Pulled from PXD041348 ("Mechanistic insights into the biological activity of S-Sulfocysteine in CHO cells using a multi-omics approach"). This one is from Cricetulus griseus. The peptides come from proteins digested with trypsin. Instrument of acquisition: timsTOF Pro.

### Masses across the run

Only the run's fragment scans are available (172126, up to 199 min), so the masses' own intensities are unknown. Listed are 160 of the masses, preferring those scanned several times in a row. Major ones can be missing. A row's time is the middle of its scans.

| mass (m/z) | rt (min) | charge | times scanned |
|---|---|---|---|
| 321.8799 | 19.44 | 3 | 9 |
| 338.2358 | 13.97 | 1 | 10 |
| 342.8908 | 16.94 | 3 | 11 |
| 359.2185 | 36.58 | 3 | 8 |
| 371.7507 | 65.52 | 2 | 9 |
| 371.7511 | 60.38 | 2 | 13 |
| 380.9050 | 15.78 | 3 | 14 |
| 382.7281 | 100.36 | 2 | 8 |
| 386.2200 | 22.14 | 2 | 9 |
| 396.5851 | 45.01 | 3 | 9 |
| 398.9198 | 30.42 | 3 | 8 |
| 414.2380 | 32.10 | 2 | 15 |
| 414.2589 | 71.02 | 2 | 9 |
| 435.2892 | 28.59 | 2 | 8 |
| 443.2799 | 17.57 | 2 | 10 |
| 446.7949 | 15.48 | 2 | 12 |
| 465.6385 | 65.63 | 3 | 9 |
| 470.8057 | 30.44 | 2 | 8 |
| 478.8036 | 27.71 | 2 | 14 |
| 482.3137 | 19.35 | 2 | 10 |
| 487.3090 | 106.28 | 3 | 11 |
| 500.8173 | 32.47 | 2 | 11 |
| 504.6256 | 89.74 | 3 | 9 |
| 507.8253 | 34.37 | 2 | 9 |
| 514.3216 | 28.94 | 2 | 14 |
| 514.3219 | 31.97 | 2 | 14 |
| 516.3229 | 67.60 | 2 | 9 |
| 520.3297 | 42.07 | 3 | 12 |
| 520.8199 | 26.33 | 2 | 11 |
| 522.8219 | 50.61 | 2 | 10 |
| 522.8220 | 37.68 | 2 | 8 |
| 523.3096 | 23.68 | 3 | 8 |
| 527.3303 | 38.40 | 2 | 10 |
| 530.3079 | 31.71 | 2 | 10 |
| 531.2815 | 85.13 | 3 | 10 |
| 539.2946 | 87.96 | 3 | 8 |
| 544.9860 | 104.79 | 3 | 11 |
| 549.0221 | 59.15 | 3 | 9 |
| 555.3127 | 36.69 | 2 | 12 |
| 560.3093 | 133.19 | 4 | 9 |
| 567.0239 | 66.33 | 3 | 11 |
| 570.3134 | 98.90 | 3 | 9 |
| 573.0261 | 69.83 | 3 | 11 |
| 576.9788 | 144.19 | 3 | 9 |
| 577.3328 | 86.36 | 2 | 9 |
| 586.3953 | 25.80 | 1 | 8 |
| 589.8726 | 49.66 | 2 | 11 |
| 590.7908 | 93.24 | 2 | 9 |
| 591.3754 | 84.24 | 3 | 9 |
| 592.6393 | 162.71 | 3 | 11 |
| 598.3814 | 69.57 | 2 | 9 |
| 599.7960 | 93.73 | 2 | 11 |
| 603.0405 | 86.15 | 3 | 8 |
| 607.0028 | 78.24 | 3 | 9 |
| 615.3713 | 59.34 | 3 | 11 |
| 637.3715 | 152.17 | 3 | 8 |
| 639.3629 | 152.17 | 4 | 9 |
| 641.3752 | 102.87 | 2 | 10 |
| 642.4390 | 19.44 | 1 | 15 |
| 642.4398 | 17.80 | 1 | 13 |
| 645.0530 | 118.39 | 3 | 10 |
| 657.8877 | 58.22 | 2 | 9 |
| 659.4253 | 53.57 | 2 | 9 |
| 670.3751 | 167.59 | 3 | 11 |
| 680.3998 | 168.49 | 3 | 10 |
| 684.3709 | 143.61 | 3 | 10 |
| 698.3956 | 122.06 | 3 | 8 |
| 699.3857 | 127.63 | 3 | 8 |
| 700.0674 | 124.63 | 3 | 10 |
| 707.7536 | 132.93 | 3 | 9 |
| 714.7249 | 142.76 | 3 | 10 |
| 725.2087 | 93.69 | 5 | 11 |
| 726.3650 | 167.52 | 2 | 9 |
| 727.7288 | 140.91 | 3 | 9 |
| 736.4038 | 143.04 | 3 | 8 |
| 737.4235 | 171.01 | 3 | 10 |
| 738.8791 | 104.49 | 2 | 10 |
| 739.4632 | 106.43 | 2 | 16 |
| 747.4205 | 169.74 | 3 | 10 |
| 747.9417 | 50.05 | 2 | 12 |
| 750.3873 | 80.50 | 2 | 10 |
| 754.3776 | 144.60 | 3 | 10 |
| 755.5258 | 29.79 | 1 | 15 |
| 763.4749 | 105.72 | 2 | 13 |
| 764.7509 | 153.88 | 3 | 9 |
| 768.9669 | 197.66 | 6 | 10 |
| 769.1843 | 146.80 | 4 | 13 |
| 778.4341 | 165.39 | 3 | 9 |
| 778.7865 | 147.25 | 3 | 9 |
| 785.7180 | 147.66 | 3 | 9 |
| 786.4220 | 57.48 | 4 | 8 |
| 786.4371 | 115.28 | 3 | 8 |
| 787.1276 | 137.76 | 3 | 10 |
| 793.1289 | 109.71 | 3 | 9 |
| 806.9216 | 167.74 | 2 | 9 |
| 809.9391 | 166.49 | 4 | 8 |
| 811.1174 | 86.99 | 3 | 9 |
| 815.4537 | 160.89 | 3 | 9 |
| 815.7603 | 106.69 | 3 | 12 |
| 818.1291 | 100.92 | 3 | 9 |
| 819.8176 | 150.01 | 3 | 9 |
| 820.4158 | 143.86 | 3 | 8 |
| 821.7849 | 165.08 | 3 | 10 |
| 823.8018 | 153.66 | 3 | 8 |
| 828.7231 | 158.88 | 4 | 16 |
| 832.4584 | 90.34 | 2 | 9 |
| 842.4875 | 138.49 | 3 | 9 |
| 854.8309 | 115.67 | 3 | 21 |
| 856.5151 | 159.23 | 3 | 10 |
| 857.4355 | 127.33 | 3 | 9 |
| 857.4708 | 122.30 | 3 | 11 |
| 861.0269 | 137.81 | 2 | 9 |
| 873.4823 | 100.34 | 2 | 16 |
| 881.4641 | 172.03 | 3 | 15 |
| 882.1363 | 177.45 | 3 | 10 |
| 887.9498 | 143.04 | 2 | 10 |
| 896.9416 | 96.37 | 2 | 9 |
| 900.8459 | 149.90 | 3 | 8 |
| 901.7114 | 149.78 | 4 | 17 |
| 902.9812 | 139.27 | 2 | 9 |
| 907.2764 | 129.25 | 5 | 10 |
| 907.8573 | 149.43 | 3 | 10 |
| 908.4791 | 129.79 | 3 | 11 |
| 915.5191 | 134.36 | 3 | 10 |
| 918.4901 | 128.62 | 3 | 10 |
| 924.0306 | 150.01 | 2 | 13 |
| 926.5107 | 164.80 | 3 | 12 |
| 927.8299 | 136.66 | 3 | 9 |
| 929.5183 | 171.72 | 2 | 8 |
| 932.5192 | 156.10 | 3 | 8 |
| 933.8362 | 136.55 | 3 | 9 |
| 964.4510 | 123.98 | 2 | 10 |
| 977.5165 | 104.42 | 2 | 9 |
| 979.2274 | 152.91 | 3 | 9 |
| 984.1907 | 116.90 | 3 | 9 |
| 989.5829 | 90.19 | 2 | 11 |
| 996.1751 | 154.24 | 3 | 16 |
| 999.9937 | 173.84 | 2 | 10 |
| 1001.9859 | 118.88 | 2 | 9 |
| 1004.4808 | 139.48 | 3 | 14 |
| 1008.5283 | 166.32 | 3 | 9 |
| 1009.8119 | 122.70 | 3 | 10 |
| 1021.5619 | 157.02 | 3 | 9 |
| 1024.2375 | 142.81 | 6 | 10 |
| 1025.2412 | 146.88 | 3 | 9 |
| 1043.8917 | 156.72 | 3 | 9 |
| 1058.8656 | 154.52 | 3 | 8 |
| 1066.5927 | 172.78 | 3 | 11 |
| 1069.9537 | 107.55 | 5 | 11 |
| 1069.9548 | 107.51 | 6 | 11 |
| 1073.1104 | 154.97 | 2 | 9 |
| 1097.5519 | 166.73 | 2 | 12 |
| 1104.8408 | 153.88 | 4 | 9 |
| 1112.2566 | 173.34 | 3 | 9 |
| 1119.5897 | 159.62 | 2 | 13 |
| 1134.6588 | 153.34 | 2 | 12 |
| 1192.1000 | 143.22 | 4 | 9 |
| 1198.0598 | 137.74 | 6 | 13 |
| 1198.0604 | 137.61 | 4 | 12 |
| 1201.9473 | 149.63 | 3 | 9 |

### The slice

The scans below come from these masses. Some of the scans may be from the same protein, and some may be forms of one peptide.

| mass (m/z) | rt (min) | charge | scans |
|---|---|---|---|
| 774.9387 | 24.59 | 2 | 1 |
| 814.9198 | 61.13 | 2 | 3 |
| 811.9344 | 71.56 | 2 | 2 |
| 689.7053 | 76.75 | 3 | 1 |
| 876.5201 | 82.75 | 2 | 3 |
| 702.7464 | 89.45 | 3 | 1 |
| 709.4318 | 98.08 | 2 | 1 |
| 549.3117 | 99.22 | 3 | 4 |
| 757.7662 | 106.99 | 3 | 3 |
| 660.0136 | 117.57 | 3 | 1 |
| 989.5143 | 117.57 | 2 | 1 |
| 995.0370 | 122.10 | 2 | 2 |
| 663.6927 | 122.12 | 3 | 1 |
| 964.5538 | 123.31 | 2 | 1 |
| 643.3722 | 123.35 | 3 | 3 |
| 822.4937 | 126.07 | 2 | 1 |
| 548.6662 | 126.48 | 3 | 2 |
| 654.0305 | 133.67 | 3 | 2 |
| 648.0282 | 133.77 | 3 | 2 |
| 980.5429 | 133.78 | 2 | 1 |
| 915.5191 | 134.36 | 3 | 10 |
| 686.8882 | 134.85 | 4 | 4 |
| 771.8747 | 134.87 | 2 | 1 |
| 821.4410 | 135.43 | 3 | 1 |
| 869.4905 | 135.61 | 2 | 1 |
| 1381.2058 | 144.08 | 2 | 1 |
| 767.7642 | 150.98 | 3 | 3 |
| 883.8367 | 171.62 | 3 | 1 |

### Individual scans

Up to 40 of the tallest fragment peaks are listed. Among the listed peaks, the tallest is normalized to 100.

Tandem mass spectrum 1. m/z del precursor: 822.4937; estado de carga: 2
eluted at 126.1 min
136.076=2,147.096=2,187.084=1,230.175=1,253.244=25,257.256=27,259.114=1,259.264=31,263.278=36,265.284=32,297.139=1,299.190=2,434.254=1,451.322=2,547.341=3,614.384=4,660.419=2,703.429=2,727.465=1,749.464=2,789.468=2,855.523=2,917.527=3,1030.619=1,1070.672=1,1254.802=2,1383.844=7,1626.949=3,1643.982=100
Top candidate: (tmtpro)-EILEQLYK(tmtpro)
Posterior probability: 90%
Not ruled out: n/a
Peak identities:
mz,ion
136.076,Imm-Y
434.254,b1
451.322,y1
547.341,b2
614.384,y2
660.419,b3
727.465,y3
789.468,b4
855.523,y4
917.527,b5
1030.619,b6
1643.982,precursor

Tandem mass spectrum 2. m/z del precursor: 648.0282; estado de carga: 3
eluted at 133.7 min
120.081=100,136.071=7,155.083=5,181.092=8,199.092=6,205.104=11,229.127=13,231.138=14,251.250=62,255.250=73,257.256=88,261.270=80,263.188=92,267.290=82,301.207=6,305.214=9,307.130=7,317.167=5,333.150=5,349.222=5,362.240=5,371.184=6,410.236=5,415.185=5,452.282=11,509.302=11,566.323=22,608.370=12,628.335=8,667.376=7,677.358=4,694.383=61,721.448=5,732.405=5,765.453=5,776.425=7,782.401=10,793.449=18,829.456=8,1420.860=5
Top candidate: unknown

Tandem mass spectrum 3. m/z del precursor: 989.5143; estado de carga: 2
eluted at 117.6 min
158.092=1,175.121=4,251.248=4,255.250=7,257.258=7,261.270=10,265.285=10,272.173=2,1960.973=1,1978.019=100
Top candidate: (tmtpro)-GSC(cam)VSLLSLSPEGDPR
Posterior probability: 60%
Not ruled out: n/a
Peak identities:
mz,ion
158.092,y1-NH3
175.121,y1
272.173,y2
1978.019,precursor

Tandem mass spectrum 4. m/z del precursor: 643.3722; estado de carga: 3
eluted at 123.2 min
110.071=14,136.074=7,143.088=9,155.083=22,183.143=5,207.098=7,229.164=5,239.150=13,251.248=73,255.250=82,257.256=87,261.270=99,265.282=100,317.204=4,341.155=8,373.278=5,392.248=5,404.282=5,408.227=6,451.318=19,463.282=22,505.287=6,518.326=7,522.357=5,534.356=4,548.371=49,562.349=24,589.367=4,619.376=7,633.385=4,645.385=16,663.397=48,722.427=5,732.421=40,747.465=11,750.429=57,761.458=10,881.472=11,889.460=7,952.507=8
Top candidate: (tmtpro)-SAVTSMATLVDPK(tmtpro)
Posterior probability: 99%
Not ruled out: n/a
Peak identities:
mz,ion
392.248,b1
451.318,y1
463.282,b2
534.356,a3
548.371,y2
562.349,b3
645.385,b4-H2O
663.397,b4
732.421,b5-H2O
750.429,b5
881.472,b6
952.507,b7

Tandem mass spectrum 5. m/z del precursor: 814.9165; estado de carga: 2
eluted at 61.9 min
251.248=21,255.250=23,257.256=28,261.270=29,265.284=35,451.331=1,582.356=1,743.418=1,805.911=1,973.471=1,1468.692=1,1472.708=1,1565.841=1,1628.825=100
Top candidate: (tmtpro)-STYSSC(cam)GMK(tmtpro)
Posterior probability: 90%
Not ruled out: n/a
Peak identities:
mz,ion
582.356,y2
805.911,precursor-H2O 2+
973.471,y6
1628.825,precursor

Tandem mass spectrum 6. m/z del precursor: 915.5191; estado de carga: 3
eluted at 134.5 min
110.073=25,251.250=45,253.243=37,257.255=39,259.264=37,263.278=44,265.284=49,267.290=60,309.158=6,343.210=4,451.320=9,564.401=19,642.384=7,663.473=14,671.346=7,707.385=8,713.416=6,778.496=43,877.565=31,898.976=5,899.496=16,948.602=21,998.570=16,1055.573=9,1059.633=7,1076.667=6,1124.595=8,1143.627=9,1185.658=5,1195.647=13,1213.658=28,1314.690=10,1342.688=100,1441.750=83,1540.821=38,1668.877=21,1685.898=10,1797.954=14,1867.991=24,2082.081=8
Top candidate: (tmtpro)-TVHAGEVGSAEVVQQAVDVLK(tmtpro)
Posterior probability: 99%
Not ruled out: n/a
Peak identities:
mz,ion
110.073,Imm-H
451.320,y1
564.401,y2
642.384,b3
663.473,y3
713.416,b4
778.496,y4
877.565,y5
898.976,b15 2+
899.496,b6
948.602,y6
998.570,b7
1055.573,b8
1059.633,y7-NH3
1076.667,y7
1124.595,b9-H2O
1185.658,a10
1195.647,b10-H2O
1213.658,b10
1314.690,a11
1342.688,b11
1441.750,b12
1540.821,b13
1668.877,b14
1867.991,b16
2082.081,b18

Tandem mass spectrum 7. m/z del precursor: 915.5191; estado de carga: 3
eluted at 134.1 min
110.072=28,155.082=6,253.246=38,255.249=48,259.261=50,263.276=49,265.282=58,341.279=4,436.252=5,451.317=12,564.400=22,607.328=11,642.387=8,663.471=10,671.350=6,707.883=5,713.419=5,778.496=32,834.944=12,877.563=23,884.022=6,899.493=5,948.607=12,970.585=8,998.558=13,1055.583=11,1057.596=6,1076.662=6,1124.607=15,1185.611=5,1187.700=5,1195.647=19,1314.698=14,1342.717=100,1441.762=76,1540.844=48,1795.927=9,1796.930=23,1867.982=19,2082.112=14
The same precursor as scan 6 and at about the same time. Recurring here: that scan's b18, y1, y2, y3, y4, y5, y6 and y7.
Top candidate: (tmtpro)-TVHAGEVGSAEVVQQAVDVLK(tmtpro)
Posterior probability: 99%
Not ruled out: n/a
Peak identities:
mz,ion
110.072,Imm-H
451.317,y1
564.400,y2
607.328,b10 2+
642.387,b3
663.471,y3
713.419,b4
778.496,y4
834.944,b14 2+
877.563,y5
899.493,b6
948.607,y6
998.558,b7
1055.583,b8
1076.662,y7
1124.607,b9-H2O
1187.700,y8-NH3
1195.647,b10-H2O
1314.698,a11
1342.717,b11
1441.762,b12
1540.844,b13
1796.930,b15
1867.982,b16
2082.112,b18

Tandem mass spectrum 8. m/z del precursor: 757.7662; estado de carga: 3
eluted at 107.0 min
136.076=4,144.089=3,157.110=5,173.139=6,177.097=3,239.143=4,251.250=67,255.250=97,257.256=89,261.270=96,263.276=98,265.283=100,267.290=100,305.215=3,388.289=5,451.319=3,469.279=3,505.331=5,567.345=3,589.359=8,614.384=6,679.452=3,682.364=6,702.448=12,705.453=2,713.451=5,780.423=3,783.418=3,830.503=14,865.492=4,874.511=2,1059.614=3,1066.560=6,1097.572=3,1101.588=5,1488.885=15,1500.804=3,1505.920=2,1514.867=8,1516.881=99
Top candidate: (tmtpro)-NVALQPSTVSQEVYK(tmtpro)
Posterior probability: 80%
Not ruled out: n/a
Peak identities:
mz,ion
136.076,Imm-Y
305.215,whole tag
451.319,y1
589.359,b3
614.384,y2
702.448,b4
713.451,y3
830.503,b5

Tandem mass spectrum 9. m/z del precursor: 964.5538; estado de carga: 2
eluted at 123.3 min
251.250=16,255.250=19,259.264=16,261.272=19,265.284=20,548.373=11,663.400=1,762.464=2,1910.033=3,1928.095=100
Top candidate: (tmtpro)-SAVTSMATLVDPK(tmtpro)
Posterior probability: 90%
Not ruled out: n/a
Peak identities:
mz,ion
548.373,y2
663.400,b4
762.464,y4
1928.095,precursor

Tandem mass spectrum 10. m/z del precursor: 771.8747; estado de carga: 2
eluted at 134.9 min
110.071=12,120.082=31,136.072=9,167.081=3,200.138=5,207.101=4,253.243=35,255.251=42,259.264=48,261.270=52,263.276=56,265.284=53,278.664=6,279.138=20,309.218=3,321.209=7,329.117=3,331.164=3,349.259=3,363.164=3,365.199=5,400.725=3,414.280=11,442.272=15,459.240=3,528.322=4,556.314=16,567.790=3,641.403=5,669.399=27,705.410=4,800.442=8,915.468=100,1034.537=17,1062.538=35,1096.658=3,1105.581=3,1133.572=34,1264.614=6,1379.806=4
Top candidate: (tmtpro)-HNIMDFAMPY
Posterior probability: 99%
Not ruled out: n/a
Peak identities:
mz,ion
110.071,Imm-H
120.082,Imm-F
414.280,a1
442.272,b1
528.322,a2
556.314,b2
641.403,a3
669.399,b3
800.442,b4
915.468,b5
1034.537,a6
1062.538,b6
1105.581,a7
1133.572,b7
1264.614,b8

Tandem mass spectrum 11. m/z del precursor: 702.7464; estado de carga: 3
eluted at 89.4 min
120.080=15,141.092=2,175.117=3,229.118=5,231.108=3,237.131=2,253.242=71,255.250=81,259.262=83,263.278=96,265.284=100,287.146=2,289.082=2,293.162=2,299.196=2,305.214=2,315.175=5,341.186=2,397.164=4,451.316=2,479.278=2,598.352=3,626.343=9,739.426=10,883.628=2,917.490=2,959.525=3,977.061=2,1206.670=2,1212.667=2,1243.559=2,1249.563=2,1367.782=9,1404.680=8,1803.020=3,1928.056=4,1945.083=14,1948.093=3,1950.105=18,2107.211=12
Top candidate: (tmtpro)-SSFLPEEEK(tmtpro)K(tmtpro)
Posterior probability: 90%
Not ruled out: n/a
Peak identities:
mz,ion
120.080,Imm-F
305.214,whole tag
451.316,y1
479.278,b2
598.352,a3
626.343,b3
739.426,b4
883.628,y2
1367.782,y6

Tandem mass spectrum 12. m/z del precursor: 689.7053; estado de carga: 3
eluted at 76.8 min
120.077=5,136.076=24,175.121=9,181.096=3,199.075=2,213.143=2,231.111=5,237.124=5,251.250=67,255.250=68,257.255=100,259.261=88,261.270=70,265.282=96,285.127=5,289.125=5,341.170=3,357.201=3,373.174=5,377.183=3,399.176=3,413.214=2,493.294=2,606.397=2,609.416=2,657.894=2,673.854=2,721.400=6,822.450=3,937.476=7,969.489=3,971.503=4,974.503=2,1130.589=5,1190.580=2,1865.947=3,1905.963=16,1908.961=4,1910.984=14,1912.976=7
Top candidate: (tmtpro)-STLDTDYQMTK(tmtpro)R
Posterior probability: 90%
Not ruled out: n/a
Peak identities:
mz,ion
136.076,Imm-Y
175.121,y1
493.294,b2
673.854,y8 2+
721.400,b4
822.450,b5
937.476,b6

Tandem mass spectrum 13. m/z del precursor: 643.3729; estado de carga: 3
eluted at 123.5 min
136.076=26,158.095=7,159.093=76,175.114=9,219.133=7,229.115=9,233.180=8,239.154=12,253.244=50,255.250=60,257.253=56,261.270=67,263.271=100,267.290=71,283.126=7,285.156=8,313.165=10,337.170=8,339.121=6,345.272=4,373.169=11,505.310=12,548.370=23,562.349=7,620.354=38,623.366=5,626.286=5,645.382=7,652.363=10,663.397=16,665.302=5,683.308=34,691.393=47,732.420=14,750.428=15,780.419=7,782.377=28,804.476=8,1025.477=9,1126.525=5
Same precursor as scan 4 and at about the same time. Shared peaks include that scan's b3, b4, b5 and y2.
Top candidate: (tmtpro)-SAVTSMATLVDPK(tmtpro)
Posterior probability: 90%
Not ruled out: n/a
Peak identities:
mz,ion
548.370,y2
562.349,b3
645.382,b4-H2O
663.397,b4
732.420,b5-H2O
750.428,b5

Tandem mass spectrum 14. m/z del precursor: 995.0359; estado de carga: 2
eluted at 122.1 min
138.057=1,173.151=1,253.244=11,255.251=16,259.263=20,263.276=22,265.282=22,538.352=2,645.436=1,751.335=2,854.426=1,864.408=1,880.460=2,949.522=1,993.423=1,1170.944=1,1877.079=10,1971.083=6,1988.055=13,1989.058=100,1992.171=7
Top candidate: (tmtpro)-C(cam)GNDIMTLELSK(tmtpro)
Posterior probability: 90%
Not ruled out: n/a
Peak identities:
mz,ion
538.352,y2
751.335,b4
864.408,b5
1989.058,precursor

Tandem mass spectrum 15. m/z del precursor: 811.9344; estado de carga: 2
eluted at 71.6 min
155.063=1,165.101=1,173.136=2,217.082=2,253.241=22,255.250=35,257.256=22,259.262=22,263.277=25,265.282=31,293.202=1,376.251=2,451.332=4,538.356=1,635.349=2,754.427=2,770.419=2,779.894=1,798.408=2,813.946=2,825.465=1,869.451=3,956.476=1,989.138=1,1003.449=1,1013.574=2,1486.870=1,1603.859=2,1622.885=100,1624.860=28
Top candidate: (tmtpro)-AMQYASESK(tmtpro)
Posterior probability: 90%
Not ruled out: n/a
Peak identities:
mz,ion
376.251,b1
538.356,y2
635.349,b3
754.427,y4
770.419,a4
798.408,b4
825.465,y5
869.451,b5
956.476,b6

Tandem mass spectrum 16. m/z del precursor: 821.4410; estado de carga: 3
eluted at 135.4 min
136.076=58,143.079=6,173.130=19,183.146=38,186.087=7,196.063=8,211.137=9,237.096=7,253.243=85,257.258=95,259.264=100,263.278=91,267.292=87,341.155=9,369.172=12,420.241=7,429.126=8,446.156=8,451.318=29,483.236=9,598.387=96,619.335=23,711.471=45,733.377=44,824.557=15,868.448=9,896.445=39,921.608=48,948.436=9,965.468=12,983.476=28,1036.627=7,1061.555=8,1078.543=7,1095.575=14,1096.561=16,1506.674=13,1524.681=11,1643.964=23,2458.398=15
Top candidate: (tmtpro)-DQANYSLNTDDPLIFK(tmtpro)
Posterior probability: 99%
Not ruled out: n/a
Peak identities:
mz,ion
136.076,Imm-Y
186.087,internal AN
420.241,b1
451.318,y1
598.387,y2
619.335,b3
711.471,y3
733.377,b4
824.557,y4
868.448,a5
896.445,b5
921.608,y5
965.468,b6-H2O
983.476,b6
1036.627,y6
1078.543,b7-H2O
1096.561,b7
1524.681,b11-NH3

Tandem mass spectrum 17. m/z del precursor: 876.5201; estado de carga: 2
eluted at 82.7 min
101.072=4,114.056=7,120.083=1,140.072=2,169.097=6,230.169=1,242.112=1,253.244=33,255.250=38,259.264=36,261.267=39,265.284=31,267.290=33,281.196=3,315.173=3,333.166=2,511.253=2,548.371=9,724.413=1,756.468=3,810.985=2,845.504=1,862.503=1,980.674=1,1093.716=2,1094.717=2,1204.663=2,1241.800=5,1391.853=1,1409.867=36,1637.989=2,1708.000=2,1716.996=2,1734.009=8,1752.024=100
Top candidate: (ac)-AQTPAFNK(tmtpro)PK(tmtpro)
Posterior probability: 99%
Not ruled out: n/a
Peak identities:
mz,ion
101.072,Imm-Q
114.056,b1
120.083,Imm-F
242.112,b2
511.253,b5
548.371,y2
810.985,y9-H2O 2+
980.674,y3
1094.717,y4
1204.663,b8
1241.800,y5
1409.867,y7
1752.024,precursor

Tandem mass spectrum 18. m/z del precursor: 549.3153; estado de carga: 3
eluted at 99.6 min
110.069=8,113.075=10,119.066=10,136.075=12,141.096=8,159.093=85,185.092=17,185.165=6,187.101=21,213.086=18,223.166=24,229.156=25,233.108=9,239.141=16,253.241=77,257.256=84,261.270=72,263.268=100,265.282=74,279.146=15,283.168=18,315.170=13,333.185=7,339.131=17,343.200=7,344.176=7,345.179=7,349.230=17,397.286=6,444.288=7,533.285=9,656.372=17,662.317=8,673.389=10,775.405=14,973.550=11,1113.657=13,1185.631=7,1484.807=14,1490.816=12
Top candidate: (tmtpro)-RPDVVLETAWR
Posterior probability: 80%
Not ruled out: n/a
Peak identities:
mz,ion
159.093,Imm-W
344.176,y2-NH3
533.285,y4
656.372,b3-NH3
662.317,y5
673.389,b3
775.405,y6
973.550,y8
1113.657,b7
1185.631,y10

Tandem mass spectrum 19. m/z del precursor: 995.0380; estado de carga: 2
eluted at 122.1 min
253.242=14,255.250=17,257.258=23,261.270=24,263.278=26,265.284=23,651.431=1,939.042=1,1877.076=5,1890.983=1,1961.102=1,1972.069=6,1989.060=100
Top candidate: (tmtpro)-C(cam)GNDIMTLELSK(tmtpro)
Posterior probability: 60%
Not ruled out: n/a
Peak identities:
mz,ion
651.431,y3
1989.060,precursor

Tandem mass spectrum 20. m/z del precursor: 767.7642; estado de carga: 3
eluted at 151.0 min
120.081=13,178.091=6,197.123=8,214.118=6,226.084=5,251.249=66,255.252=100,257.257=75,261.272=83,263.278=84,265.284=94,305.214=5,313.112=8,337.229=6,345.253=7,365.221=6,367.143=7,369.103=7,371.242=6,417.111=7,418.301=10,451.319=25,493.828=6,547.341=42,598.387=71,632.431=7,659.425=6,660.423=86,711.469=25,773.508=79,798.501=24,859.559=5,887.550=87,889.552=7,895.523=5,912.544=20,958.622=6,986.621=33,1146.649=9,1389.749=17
Top candidate: (tmtpro)-LELINVC(cam)NENSLFK(tmtpro)
Posterior probability: 99%
Not ruled out: n/a
Peak identities:
mz,ion
120.081,Imm-F
214.118,internal NV
305.214,whole tag
418.301,b1
451.319,y1
547.341,b2
598.387,y2
632.431,a3
660.423,b3
711.469,y3
773.508,b4
798.501,y4
859.559,a5
887.550,b5
895.523,y5-NH3
912.544,y5
958.622,a6
986.621,b6
1146.649,b7

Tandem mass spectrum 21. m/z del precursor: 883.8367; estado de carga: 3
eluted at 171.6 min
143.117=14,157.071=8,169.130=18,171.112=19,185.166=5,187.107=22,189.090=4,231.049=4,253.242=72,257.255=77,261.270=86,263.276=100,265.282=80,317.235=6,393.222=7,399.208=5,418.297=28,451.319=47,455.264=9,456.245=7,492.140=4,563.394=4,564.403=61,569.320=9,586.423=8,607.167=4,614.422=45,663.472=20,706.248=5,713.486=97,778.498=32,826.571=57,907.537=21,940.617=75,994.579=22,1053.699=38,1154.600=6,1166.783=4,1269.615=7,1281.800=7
Top candidate: (tmtpro)-LPVVIGGLLDVDC(cam)SEDVIK(tmtpro)
Posterior probability: 99%
Not ruled out: n/a
Peak identities:
mz,ion
143.117,internal IG-CO
171.112,internal IG
418.297,b1
451.319,y1
492.140,internal DC(cam)SE
564.403,y2
586.423,a3
614.422,b3
663.472,y3
713.486,b4
778.498,y4
826.571,b5
907.537,y5
940.617,b7
994.579,y6
1053.699,b8
1154.600,y7
1166.783,b9
1269.615,y8
1281.800,b10

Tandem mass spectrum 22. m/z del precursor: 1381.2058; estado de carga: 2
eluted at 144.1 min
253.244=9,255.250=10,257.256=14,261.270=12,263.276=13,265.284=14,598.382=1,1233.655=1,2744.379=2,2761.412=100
Top candidate: (tmtpro)-GQC(cam)DLELINVC(cam)NENSLFK(tmtpro)
Posterior probability: 60%
Not ruled out: n/a
Peak identities:
mz,ion
598.382,y2
1233.655,b8
2761.412,precursor

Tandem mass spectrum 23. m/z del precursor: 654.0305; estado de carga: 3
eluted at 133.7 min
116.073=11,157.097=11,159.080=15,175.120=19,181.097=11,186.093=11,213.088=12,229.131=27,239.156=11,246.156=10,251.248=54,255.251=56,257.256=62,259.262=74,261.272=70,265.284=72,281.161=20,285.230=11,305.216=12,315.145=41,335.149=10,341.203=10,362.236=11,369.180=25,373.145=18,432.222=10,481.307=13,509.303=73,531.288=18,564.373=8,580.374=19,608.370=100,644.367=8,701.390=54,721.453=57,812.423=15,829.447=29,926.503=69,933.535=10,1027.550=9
Top candidate: (tmtpro)-GFVLPDTPQGLVGEAR
Posterior probability: 99%
Not ruled out: n/a
Peak identities:
mz,ion
157.097,internal VG
175.120,y1
213.088,internal PD
229.131,y2-NH3
246.156,y2
305.216,whole tag
362.236,b1
432.222,y4
481.307,a2
509.303,b2
531.288,y5
580.374,a3
608.370,b3
644.367,y6
701.390,y7
721.453,b4
812.423,y8-NH3
829.447,y8
926.503,y9
933.535,b6
1027.550,y10

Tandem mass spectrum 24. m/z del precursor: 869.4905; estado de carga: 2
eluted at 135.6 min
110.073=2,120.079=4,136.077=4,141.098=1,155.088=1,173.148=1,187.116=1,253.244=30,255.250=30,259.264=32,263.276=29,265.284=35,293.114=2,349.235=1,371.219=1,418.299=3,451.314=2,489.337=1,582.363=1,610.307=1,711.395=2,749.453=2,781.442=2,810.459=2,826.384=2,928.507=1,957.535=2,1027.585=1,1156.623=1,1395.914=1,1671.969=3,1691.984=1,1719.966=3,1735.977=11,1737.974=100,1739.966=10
Top candidate: (tmtpro)-IAYEFVEMK(tmtpro)
Posterior probability: 90%
Not ruled out: n/a
Peak identities:
mz,ion
120.079,Imm-F
136.077,Imm-Y
418.299,b1
451.314,y1
489.337,b2
582.363,y2
711.395,y3
781.442,b4
810.459,y4
928.507,b5
957.535,y5
1027.585,b6
1156.623,b7
1737.974,precursor

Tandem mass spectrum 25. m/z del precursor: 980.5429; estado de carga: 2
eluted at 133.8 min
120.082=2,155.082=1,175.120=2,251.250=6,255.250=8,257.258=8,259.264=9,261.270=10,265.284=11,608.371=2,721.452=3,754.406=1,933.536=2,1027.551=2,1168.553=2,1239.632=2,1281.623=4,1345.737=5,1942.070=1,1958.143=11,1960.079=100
The same neutral mass as scan 23, in a different charge state and at about the same time. Shared peaks include scan 23's b3, b4, b6, y1 and y10.
Top candidate: (tmtpro)-GFVLPDTPQGLVGEAR
Posterior probability: 90%
Not ruled out: n/a
Peak identities:
mz,ion
120.082,Imm-F
175.120,y1
608.371,b3
721.452,b4
933.536,b6
1027.551,y10
1239.632,y12
1960.079,precursor

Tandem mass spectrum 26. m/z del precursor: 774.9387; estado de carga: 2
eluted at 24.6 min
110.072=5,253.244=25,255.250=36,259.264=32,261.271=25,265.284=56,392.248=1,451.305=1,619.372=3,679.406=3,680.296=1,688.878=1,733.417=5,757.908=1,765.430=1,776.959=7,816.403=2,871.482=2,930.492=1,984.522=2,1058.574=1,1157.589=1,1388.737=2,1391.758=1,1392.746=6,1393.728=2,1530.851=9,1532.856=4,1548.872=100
Top candidate: (tmtpro)-SVQNHNNK(tmtpro)
Posterior probability: 90%
Not ruled out: n/a
Peak identities:
mz,ion
110.072,Imm-H
392.248,b1
619.372,b3
679.406,y3
733.417,b4
930.492,y5
984.522,b6
1058.574,y6
1548.872,precursor

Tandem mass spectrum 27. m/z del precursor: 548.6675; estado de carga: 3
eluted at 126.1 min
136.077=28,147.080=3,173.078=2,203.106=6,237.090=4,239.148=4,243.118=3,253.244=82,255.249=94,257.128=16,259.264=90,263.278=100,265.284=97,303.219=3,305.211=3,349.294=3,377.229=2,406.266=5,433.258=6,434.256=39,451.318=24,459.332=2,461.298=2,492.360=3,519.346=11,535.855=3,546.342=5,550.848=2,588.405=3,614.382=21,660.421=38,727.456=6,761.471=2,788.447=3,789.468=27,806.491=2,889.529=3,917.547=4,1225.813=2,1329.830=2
The same neutral mass as scan 1, at another charge and at about the same time. The peaks in common include scan 1's b1, b3, b4, y1, y2 and y3.
Top candidate: (tmtpro)-EILEQLYK(tmtpro)
Posterior probability: 99%
Not ruled out: n/a
Peak identities:
mz,ion
136.077,Imm-Y
305.211,whole tag
406.266,a1
434.256,b1
451.318,y1
519.346,a2
614.382,y2
660.421,b3
727.456,y3
761.471,a4
789.468,b4

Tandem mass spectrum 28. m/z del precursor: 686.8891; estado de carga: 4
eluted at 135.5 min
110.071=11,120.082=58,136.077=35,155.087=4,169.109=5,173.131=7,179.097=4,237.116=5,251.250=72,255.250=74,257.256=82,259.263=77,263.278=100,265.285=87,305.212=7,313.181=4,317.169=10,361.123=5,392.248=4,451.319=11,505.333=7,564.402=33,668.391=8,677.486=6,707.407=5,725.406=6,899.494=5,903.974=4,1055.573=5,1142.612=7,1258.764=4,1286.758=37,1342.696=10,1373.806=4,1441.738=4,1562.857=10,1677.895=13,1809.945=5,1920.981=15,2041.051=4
Top candidate: (tmtpro)-SIYGEK(tmtpro)FEDENFILK(tmtpro)
Posterior probability: 90%
Not ruled out: n/a
Peak identities:
mz,ion
120.082,Imm-F
136.077,Imm-Y
305.212,whole tag
392.248,b1
451.319,y1
505.333,b2
564.402,y2
668.391,b3
677.486,y3
707.407,b4-H2O
725.406,b4
903.974,b10 2+
1258.764,a6
1286.758,b6
1441.738,y9-NH3
1562.857,b8
1677.895,b9
1920.981,b11

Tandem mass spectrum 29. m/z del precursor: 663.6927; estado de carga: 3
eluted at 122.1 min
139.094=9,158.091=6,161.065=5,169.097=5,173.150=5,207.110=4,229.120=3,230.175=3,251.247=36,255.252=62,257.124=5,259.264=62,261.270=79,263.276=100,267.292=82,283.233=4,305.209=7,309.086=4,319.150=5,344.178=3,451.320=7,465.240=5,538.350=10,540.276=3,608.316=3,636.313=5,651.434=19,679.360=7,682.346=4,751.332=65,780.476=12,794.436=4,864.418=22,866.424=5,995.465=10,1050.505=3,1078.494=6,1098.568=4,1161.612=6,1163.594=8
The same neutral mass as scan 14, at another charge and at about the same time. Recurring here: that scan's b4, b5 and y2.
Top candidate: (tmtpro)-C(cam)GNDIMTLELSK(tmtpro)
Posterior probability: 99%
Not ruled out: n/a
Peak identities:
mz,ion
344.178,internal TLE
451.320,y1
465.240,b1
538.350,y2
608.316,a3
636.313,b3
651.434,y3
751.332,b4
780.476,y4
864.418,b5
995.465,b6
1078.494,b7-H2O

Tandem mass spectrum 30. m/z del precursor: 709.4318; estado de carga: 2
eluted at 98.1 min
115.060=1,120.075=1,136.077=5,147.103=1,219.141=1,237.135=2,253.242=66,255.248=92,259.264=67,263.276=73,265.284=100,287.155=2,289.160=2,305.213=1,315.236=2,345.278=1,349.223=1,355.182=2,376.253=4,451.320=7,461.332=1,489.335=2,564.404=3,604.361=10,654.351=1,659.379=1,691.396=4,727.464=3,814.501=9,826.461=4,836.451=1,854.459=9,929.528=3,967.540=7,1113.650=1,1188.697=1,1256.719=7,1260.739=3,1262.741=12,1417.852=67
Top candidate: (tmtpro)-AIDSYIK(tmtpro)
Posterior probability: 90%
Not ruled out: n/a
Peak identities:
mz,ion
136.077,Imm-Y
305.213,whole tag
376.253,b1
451.320,y1
489.335,b2
564.404,y2
604.361,b3
691.396,b4
727.464,y3
814.501,y4
826.461,a5
836.451,b5-H2O
854.459,b5
929.528,y5
967.540,b6
1417.852,precursor

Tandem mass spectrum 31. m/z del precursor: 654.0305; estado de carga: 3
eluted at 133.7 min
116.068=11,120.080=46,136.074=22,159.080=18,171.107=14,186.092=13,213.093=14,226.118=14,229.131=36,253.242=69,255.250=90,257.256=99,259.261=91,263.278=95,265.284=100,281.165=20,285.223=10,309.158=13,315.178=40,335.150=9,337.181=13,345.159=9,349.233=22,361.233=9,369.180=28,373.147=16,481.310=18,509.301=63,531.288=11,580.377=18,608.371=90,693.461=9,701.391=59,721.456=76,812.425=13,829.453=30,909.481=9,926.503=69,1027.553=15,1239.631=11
Same precursor as scan 23 and at about the same time. The peaks in common include scan 23's b2, b3, b4, y5, y7, y8, y9 and y10.
Top candidate: (tmtpro)-GFVLPDTPQGLVGEAR
Posterior probability: 99%
Not ruled out: n/a
Peak identities:
mz,ion
120.080,Imm-F
229.131,y2-NH3
481.310,a2
509.301,b2
531.288,y5
580.377,a3
608.371,b3
693.461,a4
701.391,y7
721.456,b4
812.425,y8-NH3
829.453,y8
909.481,y9-NH3
926.503,y9
1027.553,y10
1239.631,y12

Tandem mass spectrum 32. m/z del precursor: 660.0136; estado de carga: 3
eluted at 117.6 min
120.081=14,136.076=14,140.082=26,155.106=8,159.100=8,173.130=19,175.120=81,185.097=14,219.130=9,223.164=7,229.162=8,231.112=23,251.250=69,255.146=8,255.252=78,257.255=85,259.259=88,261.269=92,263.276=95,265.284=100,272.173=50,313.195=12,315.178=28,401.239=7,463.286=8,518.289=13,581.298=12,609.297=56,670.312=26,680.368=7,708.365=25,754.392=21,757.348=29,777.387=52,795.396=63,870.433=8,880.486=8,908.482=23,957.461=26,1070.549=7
Top candidate: (tmtpro)-GSC(cam)VSLLSLSPEGDPR
Posterior probability: 99%
Not ruled out: n/a
Peak identities:
mz,ion
175.120,y1
185.097,y3-H2O 2+
255.146,y2-NH3
272.173,y2
401.239,internal SLLS
581.298,a3
609.297,b3
670.312,y6
680.368,a4
708.365,b4
757.348,y7
777.387,b5-H2O
795.396,b5
870.433,y8
880.486,a6
908.482,b6
957.461,y9
1070.549,y10

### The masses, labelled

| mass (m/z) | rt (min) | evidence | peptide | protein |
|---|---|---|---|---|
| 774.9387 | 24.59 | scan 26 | (tmtpro)-SVQNHNNK(tmtpro) | Clathrin heavy chain 1 (A0A061I1I7) |
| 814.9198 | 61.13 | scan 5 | (tmtpro)-STYSSC(cam)GMK(tmtpro) | Eng |
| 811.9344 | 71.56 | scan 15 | (tmtpro)-AMQYASESK(tmtpro) | Clathrin heavy chain 1 (A0A061I1I7) |
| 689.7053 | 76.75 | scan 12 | (tmtpro)-STLDTDYQMTK(tmtpro)R | Ada |
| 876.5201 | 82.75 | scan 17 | (ac)-AQTPAFNK(tmtpro)PK(tmtpro) | Ada |
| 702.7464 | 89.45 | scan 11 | (tmtpro)-SSFLPEEEK(tmtpro)K(tmtpro) | Ada |
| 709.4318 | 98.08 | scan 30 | (tmtpro)-AIDSYIK(tmtpro) | Clathrin heavy chain 1 (A0A061I1I7) |
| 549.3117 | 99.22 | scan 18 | (tmtpro)-RPDVVLETAWR (uncertain) | Clathrin heavy chain 1 (A0A061I1I7), if the peptide is right |
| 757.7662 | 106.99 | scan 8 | (tmtpro)-NVALQPSTVSQEVYK(tmtpro) (uncertain) | Eng, if the peptide is right |
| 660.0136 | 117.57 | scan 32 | (tmtpro)-GSC(cam)VSLLSLSPEGDPR | Eng |
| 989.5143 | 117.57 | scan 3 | (tmtpro)-GSC(cam)VSLLSLSPEGDPR (uncertain) | Eng, if the peptide is right |
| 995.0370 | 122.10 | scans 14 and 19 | (tmtpro)-C(cam)GNDIMTLELSK(tmtpro) | Eng |
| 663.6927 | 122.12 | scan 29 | (tmtpro)-C(cam)GNDIMTLELSK(tmtpro) | Eng |
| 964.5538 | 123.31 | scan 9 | (tmtpro)-SAVTSMATLVDPK(tmtpro) | Eng |
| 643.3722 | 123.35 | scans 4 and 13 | (tmtpro)-SAVTSMATLVDPK(tmtpro) | Eng |
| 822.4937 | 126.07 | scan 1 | (tmtpro)-EILEQLYK(tmtpro) | Ada |
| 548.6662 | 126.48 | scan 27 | (tmtpro)-EILEQLYK(tmtpro) | Ada |
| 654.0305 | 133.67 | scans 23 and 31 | (tmtpro)-GFVLPDTPQGLVGEAR | Eng |
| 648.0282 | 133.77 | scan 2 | not assigned | - |
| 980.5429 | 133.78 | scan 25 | (tmtpro)-GFVLPDTPQGLVGEAR | Eng |
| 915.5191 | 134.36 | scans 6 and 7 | (tmtpro)-TVHAGEVGSAEVVQQAVDVLK(tmtpro) | Ada |
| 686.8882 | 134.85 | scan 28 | (tmtpro)-SIYGEK(tmtpro)FEDENFILK(tmtpro) | PPIA |
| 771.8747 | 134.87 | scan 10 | (tmtpro)-HNIMDFAMPY | Clathrin heavy chain 1 (A0A061I1I7) |
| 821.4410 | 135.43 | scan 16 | (tmtpro)-DQANYSLNTDDPLIFK(tmtpro) | Ada |
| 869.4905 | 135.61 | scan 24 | (tmtpro)-IAYEFVEMK(tmtpro) | Ada |
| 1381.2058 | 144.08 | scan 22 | (tmtpro)-GQC(cam)DLELINVC(cam)NENSLFK(tmtpro) (uncertain) | Clathrin heavy chain 1 (A0A061I1I7), if the peptide is right |
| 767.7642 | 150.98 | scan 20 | (tmtpro)-LELINVC(cam)NENSLFK(tmtpro) | Clathrin heavy chain 1 (A0A061I1I7) |
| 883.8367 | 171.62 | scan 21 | (tmtpro)-LPVVIGGLLDVDC(cam)SEDVIK(tmtpro) | Clathrin heavy chain 1 (A0A061I1I7) |

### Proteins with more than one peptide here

- Scans 1, 6, 7, 11, 12, 16, 17, 24 and 27: 7 peptides of Adenosine deaminase (Ada, G3HLR7). These scans cover residues 2-11, 82-90, 212-232, 286-313 and 332-349 of its 363 residues.
- Scans 4, 5, 9, 13, 14, 23, 25, 29, 31 and 32: 5 peptides of Endoglin (Eng, A0A8C2MBV1). These scans cover residues 164-176, 299-314, 373-384, 417-425 and 524-539 of its 663 residues. Scans 3, 8 and 19 may belong here too.
- Scans 10, 15, 20, 21, 26 and 30: 6 peptides of Clathrin heavy chain 1 (H671_7g18204, A0A061I1I7). These scans cover residues 1471-1489, 1587-1600, 1783-1789, 2113-2120, 2196-2204 and 2248-2257 of its 2334 residues. Scans 18 and 22 may belong here too.